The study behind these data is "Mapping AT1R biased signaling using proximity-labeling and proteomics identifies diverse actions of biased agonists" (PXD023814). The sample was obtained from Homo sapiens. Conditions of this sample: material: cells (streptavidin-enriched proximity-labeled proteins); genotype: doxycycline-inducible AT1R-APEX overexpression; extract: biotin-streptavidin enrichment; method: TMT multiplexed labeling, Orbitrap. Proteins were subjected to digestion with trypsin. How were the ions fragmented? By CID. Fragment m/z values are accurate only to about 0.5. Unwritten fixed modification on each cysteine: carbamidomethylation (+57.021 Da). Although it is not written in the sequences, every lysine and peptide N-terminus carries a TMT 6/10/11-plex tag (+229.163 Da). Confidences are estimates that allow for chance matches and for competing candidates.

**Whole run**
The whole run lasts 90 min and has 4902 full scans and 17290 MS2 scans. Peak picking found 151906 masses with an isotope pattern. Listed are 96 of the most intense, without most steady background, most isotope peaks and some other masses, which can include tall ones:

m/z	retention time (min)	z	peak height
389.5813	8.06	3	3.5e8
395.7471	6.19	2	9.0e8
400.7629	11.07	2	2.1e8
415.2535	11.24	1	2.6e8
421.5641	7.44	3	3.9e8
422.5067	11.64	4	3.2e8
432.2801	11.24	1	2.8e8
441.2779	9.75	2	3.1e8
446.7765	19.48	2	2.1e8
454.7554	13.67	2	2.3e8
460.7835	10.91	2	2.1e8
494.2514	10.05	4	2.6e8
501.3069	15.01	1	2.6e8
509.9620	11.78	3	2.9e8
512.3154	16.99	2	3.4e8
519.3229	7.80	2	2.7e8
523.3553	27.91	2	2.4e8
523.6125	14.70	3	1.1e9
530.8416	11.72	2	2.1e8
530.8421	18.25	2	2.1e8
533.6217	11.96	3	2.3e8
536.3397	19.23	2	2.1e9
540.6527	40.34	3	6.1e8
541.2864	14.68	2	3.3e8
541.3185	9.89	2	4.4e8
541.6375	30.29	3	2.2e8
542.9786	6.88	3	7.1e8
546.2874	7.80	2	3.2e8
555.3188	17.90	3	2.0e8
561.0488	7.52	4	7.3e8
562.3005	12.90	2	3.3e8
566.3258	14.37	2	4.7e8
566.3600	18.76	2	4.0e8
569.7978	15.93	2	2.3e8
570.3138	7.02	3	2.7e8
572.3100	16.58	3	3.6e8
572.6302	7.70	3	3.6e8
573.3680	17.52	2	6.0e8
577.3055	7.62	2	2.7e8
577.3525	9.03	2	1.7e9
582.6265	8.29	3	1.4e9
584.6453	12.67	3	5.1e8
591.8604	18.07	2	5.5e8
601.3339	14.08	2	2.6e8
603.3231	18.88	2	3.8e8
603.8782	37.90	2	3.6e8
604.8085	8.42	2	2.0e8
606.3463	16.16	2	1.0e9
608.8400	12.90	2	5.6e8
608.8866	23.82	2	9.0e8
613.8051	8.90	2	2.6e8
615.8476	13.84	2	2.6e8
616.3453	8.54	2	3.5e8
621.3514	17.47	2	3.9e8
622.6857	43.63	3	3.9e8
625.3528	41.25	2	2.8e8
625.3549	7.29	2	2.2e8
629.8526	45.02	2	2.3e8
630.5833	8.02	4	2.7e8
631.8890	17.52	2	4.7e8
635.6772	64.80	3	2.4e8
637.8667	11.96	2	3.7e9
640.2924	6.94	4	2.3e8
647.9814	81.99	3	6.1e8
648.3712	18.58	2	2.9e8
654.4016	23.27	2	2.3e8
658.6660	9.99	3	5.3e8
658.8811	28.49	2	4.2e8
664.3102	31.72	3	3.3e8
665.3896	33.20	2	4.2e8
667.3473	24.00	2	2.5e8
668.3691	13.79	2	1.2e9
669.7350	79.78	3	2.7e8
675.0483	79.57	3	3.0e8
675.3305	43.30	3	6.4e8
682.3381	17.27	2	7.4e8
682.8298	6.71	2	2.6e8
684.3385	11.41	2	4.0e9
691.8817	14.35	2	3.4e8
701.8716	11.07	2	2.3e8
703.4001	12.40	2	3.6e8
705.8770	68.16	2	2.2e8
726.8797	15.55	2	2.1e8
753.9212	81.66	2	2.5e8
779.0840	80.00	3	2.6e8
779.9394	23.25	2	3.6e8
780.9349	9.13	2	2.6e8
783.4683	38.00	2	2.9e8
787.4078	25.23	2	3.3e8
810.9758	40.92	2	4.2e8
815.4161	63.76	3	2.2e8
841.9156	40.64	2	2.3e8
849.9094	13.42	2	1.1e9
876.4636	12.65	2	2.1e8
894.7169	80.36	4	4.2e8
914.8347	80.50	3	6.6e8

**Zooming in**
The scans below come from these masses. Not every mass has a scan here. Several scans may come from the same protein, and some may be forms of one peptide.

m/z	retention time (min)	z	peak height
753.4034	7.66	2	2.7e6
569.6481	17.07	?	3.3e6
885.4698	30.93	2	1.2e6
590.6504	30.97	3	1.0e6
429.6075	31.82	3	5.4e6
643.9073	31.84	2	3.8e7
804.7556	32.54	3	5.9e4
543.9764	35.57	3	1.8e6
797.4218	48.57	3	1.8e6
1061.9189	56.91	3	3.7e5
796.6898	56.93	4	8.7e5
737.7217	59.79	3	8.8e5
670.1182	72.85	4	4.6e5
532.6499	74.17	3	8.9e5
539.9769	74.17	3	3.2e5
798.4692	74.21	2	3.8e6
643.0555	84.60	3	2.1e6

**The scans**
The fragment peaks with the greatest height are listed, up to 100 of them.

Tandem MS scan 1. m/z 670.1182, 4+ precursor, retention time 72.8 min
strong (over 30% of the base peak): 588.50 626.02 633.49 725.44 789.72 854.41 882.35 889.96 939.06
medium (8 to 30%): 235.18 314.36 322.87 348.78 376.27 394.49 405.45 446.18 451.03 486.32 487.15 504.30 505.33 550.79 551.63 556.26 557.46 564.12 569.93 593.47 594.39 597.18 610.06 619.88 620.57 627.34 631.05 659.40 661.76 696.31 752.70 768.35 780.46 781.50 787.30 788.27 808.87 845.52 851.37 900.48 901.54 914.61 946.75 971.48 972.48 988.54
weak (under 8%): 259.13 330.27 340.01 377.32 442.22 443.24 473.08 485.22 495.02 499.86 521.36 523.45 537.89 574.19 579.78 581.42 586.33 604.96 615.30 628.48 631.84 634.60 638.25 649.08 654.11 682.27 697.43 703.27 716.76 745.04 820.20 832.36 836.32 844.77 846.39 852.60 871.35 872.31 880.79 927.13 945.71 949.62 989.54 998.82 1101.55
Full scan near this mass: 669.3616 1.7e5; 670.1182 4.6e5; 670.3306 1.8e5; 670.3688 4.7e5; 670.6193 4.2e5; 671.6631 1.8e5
Ions assigned: y1 at 376.27 | y2 at 504.30 | y4 at 780.46 | y5 at 851.37 | y6 at 988.54 | y7 at 1101.55 | y8^2 at 619.88 | y9^3 at 446.18 | y11^2 at 789.72 | y12^2 at 854.41 | y12^3 at 569.93 | y13^2 at 889.96 | b2 at 442.22 | b3 at 556.26 | b4 at 627.34 | b6 at 900.48 | b7 at 971.48 | b15^2 at 949.62 | y2-H2O or b7^2 at 486.32 | y3 or b15^3 at 633.49 | y1 iso1 at 377.32 | b4 iso1 at 628.48 | y4 iso1 at 781.50 | b6 iso1 at 901.54 | y6 iso1 at 989.54
Proposed peptide: LVNACLAEELPHIHAFEQK, probability 0.99
Source protein: BolA-like protein 2 (BOLA2, Q9H3K6)

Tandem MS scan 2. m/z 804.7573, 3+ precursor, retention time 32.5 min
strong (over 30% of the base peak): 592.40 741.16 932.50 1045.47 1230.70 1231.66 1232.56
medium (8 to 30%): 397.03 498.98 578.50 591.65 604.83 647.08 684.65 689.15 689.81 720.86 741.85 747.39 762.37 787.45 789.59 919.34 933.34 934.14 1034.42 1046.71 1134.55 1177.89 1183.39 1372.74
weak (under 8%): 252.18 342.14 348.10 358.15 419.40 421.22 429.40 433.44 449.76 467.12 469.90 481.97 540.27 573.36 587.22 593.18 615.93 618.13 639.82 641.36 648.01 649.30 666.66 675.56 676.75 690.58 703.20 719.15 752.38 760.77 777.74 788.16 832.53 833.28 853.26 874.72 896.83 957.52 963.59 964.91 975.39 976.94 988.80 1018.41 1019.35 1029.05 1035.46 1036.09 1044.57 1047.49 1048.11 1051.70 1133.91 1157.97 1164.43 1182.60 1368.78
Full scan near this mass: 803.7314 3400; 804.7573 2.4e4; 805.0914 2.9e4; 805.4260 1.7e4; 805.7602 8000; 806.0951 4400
Ions assigned: y9 at 919.34 | y10 at 1034.42 | y12 at 1230.70 | y12^2 at 615.93 | y13^2 at 684.65 | y14^2 at 741.16 | y18^2 at 963.59 | b4 at 689.15 | b6 at 932.50 | b7 at 1045.47 | b8 at 1182.60 | b8^2 at 591.65 | b10^2 at 689.81 | b11^2 at 747.39 | b16^2 at 976.94 | y10 iso1 at 1035.46
Proposed peptide: EQTTQDIHPVDLSATSVSVR, probability 0.99
Source protein: Centrosomal protein of 192 kDa (CEP192, Q8TEP8)

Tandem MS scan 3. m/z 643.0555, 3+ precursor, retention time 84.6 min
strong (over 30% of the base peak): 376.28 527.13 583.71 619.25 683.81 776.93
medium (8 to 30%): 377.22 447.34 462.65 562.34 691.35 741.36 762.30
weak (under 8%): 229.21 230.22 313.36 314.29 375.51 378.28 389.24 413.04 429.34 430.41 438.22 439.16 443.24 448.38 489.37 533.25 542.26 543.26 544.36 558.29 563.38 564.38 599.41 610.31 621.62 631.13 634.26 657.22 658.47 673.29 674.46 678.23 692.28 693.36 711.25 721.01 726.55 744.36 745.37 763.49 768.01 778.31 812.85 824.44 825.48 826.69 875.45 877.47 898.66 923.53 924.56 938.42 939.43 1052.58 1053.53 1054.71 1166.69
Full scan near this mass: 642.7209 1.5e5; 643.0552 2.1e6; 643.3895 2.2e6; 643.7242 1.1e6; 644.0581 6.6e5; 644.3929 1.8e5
Ions assigned: y1 at 376.28 | y2 at 447.34 | y3 at 562.34 | y4 at 691.35 | y5 at 762.30 | b6 at 824.44 | b7 at 923.53 | b7^2 at 462.65 | b8 at 1052.58 | b8^2 at 527.13 | b9^2 at 583.71 | b10^2 at 619.25 | b11^2 at 683.81 | b12^2 at 741.36 | b13^2 at 776.93 | y4-H2O at 673.29 | y5-H2O at 744.36 | y1 iso1 at 377.22 | y2 iso1 at 448.38 | y3 iso1 at 563.38 | y4 iso1 at 692.28 | y5-H2O iso1 at 745.37 | y5 iso1 at 763.49 | b6 iso1 at 825.48 | b7 iso1 at 924.56
Proposed peptide: SLLPAIVELAEDAK, probability 0.99
Source protein: Serine/threonine-protein phosphatase 2A 65 kDa regulatory subunit A alpha isoform (PPP2R1A, P30153) (or a close relative)

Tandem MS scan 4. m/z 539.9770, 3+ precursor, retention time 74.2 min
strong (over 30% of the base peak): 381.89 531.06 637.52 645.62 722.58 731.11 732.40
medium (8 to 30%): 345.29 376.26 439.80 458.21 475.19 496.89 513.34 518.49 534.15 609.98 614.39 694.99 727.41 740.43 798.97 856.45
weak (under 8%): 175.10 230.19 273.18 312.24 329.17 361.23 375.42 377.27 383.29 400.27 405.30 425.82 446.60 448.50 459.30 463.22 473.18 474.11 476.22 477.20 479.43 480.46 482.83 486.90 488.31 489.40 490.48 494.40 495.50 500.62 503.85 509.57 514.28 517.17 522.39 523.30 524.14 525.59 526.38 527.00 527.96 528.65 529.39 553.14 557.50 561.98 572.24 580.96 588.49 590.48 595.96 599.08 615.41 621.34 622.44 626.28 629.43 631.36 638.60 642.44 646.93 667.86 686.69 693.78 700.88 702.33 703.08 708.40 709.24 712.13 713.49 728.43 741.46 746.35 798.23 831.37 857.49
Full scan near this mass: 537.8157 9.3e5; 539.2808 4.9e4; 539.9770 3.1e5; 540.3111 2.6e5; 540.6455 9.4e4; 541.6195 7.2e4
Ions assigned: y1 at 175.10 | y3 at 329.17 | y4 at 400.27 | y5 at 513.34 | y7 at 740.43 | y10^2 at 531.06 | y12^2 at 637.52 | b1 at 345.29 | b2 at 458.21 | b4 at 614.39 | b5 at 727.41 | b6^2 at 439.80 | b7^2 at 496.89 | b9^2 at 609.98 | b10^2 at 645.62 | b12^2 at 722.58 | prec-H2O^3 at 534.15 | b2 iso1 at 459.30 | y5 iso1 at 514.28 | b4 iso1 at 615.41 | b5 iso1 at 728.43 | y7 iso1 at 741.46
Proposed peptide: DLVGIENLIAPGR and a sodium ion in place of a proton (+21.982 Da), position not fixed by the fragments, probability 0.90
Source protein: FERM, ARHGEF and pleckstrin domain-containing protein 2 (FARP2, O94887)

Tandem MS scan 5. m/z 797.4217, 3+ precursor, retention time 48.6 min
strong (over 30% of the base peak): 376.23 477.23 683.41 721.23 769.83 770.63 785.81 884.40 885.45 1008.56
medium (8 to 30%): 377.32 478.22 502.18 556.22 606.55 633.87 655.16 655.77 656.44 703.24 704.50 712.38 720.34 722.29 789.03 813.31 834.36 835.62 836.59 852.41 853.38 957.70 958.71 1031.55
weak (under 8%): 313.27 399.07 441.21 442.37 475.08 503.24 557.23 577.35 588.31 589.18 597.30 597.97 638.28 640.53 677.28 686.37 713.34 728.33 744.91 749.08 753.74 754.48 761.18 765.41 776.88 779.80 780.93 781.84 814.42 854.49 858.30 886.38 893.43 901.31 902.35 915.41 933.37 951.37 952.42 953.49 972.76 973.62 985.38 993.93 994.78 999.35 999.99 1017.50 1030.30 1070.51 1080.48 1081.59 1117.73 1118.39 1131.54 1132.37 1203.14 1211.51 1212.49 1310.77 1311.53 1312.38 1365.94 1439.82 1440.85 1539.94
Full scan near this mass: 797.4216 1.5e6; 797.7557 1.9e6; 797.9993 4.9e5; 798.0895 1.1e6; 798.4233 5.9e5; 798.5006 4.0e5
Ions assigned: y1 at 376.23 | y2 at 477.23 | y4 at 721.23 | y5 at 852.41 | y6 at 951.37 | y7 at 1080.48 | y9^2 at 655.16 | b3 at 502.18 | b5 at 712.38 | b6 at 813.31 | b7 at 884.40 | b10 at 1211.51 | b10^2 at 606.55 | b11 at 1310.77 | b11^2 at 655.77 | b12 at 1439.82 | b12^2 at 720.34 | b13^2 at 769.83 | b14^2 at 835.62 | b16^2 at 957.70 | y3-H2O at 588.31 | y4-H2O at 703.24 | y5-H2O at 834.36 | y1 iso1 at 377.32 | y2 iso1 at 478.22 | b3 iso1 at 503.24 | b5 iso1 at 713.34 | y4 iso1 at 722.29 | b6 iso1 at 814.42 | y5 iso1 at 853.38 | b7 iso1 at 885.45 | y6 iso1 at 952.42
Proposed peptide: SNAPITAPTEVEVMDETK, probability 0.99
Source protein: Casein kinase I isoform gamma-3 (CSNK1G3, Q9Y6M4)

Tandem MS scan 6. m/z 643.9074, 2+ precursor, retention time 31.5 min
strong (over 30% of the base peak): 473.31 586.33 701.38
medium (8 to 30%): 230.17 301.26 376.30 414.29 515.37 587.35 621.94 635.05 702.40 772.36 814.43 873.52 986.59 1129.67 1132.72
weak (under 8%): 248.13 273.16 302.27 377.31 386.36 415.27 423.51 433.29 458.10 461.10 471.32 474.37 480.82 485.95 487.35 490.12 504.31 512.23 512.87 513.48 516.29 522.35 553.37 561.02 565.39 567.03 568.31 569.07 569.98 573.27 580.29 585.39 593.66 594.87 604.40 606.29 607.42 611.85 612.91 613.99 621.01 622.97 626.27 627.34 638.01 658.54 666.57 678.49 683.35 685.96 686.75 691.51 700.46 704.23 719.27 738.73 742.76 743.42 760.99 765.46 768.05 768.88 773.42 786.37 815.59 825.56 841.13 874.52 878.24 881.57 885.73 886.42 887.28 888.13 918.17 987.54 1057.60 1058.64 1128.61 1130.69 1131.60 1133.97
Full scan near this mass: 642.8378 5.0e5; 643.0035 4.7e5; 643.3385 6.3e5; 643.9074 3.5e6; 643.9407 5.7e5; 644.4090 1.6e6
Ions assigned: y1 at 376.30 | y2 at 473.31 | y4 at 701.38 | y5 at 772.36 | y6 at 873.52 | y7 at 986.59 | b1 at 301.26 | b2 at 414.29 | b3 at 515.37 | b6 at 814.43 | a1 at 273.16 | a2 at 386.36 | b4 or y3 at 586.33 | prec-H2O^2 at 635.05 | y1 iso1 at 377.31 | b2 iso1 at 415.27 | y2 iso1 at 474.37 | b3 iso1 at 516.29 | y4 iso1 at 702.40 | y5 iso1 at 773.42 | b6 iso1 at 815.59 | y6 iso1 at 874.52 | y7 iso1 at 987.54
Proposed peptide: ALTADLPK, probability 0.99
Source protein: FERM, ARHGEF and pleckstrin domain-containing protein 2 (FARP2, O94887)

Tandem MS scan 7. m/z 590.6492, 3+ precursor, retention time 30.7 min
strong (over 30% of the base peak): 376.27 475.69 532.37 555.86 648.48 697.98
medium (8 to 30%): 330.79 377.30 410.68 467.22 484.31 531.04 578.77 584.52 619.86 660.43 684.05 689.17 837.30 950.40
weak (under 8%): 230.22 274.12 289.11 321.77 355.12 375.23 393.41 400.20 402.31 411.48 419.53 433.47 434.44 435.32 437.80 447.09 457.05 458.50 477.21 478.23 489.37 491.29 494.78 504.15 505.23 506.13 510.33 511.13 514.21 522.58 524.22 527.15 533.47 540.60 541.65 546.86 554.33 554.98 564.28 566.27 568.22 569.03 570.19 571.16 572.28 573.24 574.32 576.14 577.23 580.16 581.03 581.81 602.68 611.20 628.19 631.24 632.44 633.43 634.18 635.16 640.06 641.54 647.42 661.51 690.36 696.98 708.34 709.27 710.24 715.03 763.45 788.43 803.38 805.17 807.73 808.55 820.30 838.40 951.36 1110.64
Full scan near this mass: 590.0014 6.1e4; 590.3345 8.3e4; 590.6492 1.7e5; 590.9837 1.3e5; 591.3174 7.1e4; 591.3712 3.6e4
Ions assigned: y1 at 376.27 | y3 at 532.37 | y4 at 660.43 | y4^2 at 330.79 | y6^2 at 467.22 | b2 at 524.22 | b4 at 708.34 | b5 at 837.30 | b6 at 950.40 | b6^2 at 475.69 | b7 at 1110.64 | b7^2 at 555.86 | b8^2 at 619.86 | b9^2 at 648.48 | b10^2 at 697.98 | y5^2 or b5-H2O^2 at 410.68 | y10^2 or b10-H2O^2 at 689.17 | y1 iso1 at 377.30 | y3 iso1 at 533.47 | y4 iso1 at 661.51 | b5 iso1 at 838.40 | b6 iso1 at 951.36
Proposed peptide: YMSPELCQGVK, probability 0.99
Source protein: Serine/threonine-protein kinase Nek9 (NEK9, Q8TD19)

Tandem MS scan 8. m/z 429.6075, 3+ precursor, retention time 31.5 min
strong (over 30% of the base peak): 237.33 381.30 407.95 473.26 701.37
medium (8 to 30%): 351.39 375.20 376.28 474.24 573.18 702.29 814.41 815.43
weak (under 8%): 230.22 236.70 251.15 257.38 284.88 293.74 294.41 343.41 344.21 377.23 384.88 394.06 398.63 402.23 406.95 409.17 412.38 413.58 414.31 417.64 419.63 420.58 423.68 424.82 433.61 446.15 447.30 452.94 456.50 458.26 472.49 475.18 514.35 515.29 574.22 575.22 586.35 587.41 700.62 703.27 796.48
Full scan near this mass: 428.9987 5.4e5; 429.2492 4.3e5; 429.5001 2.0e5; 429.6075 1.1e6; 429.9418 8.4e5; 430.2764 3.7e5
Same neutral mass as scan 6, in a different charge state and at about the same time. Recurring here: that scan's b3, b6, y1 and y2.
Ions assigned: y1 at 376.28 | y2 at 473.26 | y2^2 at 237.33 | b3 at 515.29 | b6 at 814.41 | b6^2 at 407.95 | y4^2 or b5^2 at 351.39 | y4 or b5 at 701.37 | y1 iso1 at 377.23 | y2 iso1 at 474.24 | b6 iso1 at 815.43
Proposed peptide: ALTADLPK, probability 0.99
Source protein: FERM, ARHGEF and pleckstrin domain-containing protein 2 (FARP2, O94887)

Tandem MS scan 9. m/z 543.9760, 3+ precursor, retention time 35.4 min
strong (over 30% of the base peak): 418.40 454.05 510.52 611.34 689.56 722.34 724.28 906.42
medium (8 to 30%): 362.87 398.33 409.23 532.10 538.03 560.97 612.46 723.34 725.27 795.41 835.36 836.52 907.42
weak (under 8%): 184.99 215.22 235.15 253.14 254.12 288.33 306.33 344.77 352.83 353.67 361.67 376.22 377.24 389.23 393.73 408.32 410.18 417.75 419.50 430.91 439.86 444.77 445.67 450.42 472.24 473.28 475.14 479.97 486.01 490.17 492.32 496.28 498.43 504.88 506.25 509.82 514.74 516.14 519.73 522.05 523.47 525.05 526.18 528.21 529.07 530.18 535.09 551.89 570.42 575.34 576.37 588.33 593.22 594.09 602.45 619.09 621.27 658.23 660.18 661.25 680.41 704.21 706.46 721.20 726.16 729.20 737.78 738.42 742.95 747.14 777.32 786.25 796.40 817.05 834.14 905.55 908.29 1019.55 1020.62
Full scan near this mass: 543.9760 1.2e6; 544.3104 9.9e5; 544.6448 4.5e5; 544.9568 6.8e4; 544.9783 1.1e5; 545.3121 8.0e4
Ions assigned: y2 at 253.14 | y3 at 409.23 | y5 at 611.34 | y6 at 724.28 | y6^2 at 362.87 | y7 at 795.41 | y7^2 at 398.33 | b2 at 506.25 | b4 at 722.34 | b5 at 835.36 | b5^2 at 418.40 | b6 at 906.42 | b6^2 at 454.05 | b7 at 1019.55 | b7^2 at 510.52 | b8^2 at 560.97 | b10^2 at 689.56 | y2-H2O at 235.15 | b3-H2O at 575.34 | b8-H2O^2 at 551.89 | prec-H2O^3 at 538.03 | y3 iso1 at 410.18 | b3-H2O iso1 at 576.37 | y5 iso1 at 612.46 | b4 iso1 at 723.34 | y6 iso1 at 725.27 | y7 iso1 at 796.40 | b5 iso1 at 836.52 | b6 iso1 at 907.42 | b7 iso1 at 1020.62
Proposed peptide: YISELAITTRPH, probability 0.99
Source protein: Ubiquitin carboxyl-terminal hydrolase 9X (USP9X, Q93008)

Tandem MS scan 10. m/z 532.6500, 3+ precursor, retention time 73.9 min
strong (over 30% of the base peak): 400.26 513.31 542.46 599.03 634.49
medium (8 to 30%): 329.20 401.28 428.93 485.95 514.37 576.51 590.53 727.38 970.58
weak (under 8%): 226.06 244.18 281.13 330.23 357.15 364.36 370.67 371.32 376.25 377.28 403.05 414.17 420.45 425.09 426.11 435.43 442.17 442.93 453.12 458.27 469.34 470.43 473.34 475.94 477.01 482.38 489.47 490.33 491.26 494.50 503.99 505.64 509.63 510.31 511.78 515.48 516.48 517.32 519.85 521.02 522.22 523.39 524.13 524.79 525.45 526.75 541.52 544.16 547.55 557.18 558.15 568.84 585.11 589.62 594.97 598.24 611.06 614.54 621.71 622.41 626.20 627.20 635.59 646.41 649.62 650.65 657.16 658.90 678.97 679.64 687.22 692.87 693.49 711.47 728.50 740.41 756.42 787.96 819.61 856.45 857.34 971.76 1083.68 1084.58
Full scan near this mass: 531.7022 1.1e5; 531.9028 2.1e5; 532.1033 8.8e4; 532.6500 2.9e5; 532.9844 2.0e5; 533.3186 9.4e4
Relative to scan 4, this peptide measures about 21.98 Da lighter. Recurring here: scan 4's b5, y3, y4, y5 and y7. Shifted by that mass, divided by the ion's charge: scan 4's b6^2 to 428.93, b7^2 to 485.95, b9^2 to 599.03, b10^2 to 634.49.
Ions assigned: y3 at 329.20 | y4 at 400.26 | y5 at 513.31 | y7 at 740.41 | y7^2 at 370.67 | b5 at 727.38 | b6 at 856.45 | b6^2 at 428.93 | b7 at 970.58 | b7^2 at 485.95 | b8 at 1083.68 | b8^2 at 542.46 | b9^2 at 599.03 | b10^2 at 634.49 | y4 iso1 at 401.28 | y5 iso1 at 514.37 | b5 iso1 at 728.50 | b6 iso1 at 857.34 | b7 iso1 at 971.76 | b8 iso1 at 1084.58
Proposed peptide: DLVGIENLIAPGR, probability 0.99
Source protein: FERM, ARHGEF and pleckstrin domain-containing protein 2 (FARP2, O94887)

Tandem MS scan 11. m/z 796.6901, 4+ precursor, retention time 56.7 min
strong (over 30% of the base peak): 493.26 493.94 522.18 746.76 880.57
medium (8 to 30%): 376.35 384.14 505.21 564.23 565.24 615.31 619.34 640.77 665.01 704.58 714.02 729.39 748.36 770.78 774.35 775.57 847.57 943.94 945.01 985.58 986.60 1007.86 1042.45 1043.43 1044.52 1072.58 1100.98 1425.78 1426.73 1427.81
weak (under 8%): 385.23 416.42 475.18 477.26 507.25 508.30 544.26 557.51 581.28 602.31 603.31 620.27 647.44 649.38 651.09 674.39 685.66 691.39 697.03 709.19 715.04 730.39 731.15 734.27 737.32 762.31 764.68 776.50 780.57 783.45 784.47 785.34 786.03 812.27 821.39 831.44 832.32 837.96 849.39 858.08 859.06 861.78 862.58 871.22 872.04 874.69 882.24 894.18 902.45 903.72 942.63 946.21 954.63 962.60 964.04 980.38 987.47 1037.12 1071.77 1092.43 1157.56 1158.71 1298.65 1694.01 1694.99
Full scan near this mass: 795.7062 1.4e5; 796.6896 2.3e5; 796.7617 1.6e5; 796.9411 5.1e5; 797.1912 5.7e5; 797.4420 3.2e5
Ions assigned: y1 at 376.35 | y2 at 477.26 | y3 at 564.23 | y5 at 734.27 | y8 at 985.58 | y8^2 at 493.26 | y13^2 at 746.76 | y20^2 at 1071.77 | b4 at 544.26 | b5 at 615.31 | b7 at 729.39 | b10 at 1042.45 | b10^2 at 522.18 | b19^2 or y17^2 at 943.94 | y8 iso1 at 986.60
Proposed peptide: SGAVAGGPDTPSAQPLGPPALQPGPGLSTK, probability 0.99
Source protein: FERM, ARHGEF and pleckstrin domain-containing protein 2 (FARP2, O94887)

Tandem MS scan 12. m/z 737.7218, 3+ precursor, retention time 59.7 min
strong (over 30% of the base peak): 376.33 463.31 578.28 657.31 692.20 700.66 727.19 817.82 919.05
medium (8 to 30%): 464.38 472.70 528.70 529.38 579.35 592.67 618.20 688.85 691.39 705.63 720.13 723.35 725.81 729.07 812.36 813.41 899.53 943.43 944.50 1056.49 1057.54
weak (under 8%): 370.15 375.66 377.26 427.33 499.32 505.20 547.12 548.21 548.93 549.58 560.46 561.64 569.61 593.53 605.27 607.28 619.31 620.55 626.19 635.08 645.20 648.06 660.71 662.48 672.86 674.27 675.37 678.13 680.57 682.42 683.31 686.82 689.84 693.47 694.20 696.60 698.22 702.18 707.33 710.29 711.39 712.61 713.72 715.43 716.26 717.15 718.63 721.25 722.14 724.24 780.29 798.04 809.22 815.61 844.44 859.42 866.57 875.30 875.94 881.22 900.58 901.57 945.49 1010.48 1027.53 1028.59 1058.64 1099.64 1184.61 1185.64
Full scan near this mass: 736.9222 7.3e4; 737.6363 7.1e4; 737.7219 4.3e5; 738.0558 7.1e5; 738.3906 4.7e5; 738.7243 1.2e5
Ions assigned: y1 at 376.33 | y2 at 463.31 | y3 at 578.28 | y5 at 812.36 | y6 at 899.53 | y7 at 1027.53 | b3 at 618.20 | b4 at 715.43 | b5 at 844.44 | b6 at 943.43 | b7 at 1056.49 | b7^2 at 528.70 | b8 at 1184.61 | b8^2 at 592.67 | b9^2 at 657.31 | b10^2 at 700.66 | b12^2 at 817.82 | y4-H2O at 723.35 | b10-H2O^2 at 691.39 | y1 iso1 at 377.26 | y2 iso1 at 464.38 | y3 iso1 at 579.35 | b3 iso1 at 619.31 | y4-H2O iso1 at 724.24 | y5 iso1 at 813.41 | y6 iso1 at 900.58 | y7 iso1 at 1028.59 | b7 iso1 at 1057.54
Proposed peptide: WMAPEVIQQSAYDSK, probability 0.99
Source protein: Serine/threonine-protein kinase 26 (STK26, Q9P289)

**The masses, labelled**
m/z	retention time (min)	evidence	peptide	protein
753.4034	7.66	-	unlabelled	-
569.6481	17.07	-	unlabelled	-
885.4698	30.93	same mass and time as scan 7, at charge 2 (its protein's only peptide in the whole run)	YMSPELCQGVK	NEK9 (rests on one peptide)
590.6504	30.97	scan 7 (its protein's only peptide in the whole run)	YMSPELCQGVK	NEK9 (rests on one peptide)
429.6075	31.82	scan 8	ALTADLPK	FARP2
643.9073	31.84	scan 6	ALTADLPK	FARP2
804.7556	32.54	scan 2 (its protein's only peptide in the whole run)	EQTTQDIHPVDLSATSVSVR	CEP192 (rests on one peptide)
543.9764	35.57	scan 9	YISELAITTRPH	USP9X
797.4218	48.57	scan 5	SNAPITAPTEVEVMDETK	CSNK1G3
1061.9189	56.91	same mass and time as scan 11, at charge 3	SGAVAGGPDTPSAQPLGPPALQPGPGLSTK	FARP2
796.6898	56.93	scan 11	SGAVAGGPDTPSAQPLGPPALQPGPGLSTK	FARP2
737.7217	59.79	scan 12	WMAPEVIQQSAYDSK	STK26
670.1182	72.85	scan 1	LVNACLAEELPHIHAFEQK	BOLA2
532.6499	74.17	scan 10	DLVGIENLIAPGR	FARP2
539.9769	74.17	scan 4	DLVGIENLIAPGR + a sodium ion in place of a proton (+21.982 Da) (site open)	FARP2
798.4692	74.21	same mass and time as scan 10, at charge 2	DLVGIENLIAPGR	FARP2
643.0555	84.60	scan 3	SLLPAIVELAEDAK	PPP2R1A (or a close relative)

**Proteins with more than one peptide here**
- Scans 4, 6, 8, 10 and 11: 3 peptides of FERM, ARHGEF and pleckstrin domain-containing protein 2 (FARP2, O94887). These scans cover residues 378-385, 446-475 and 742-754 of its 1054 residues.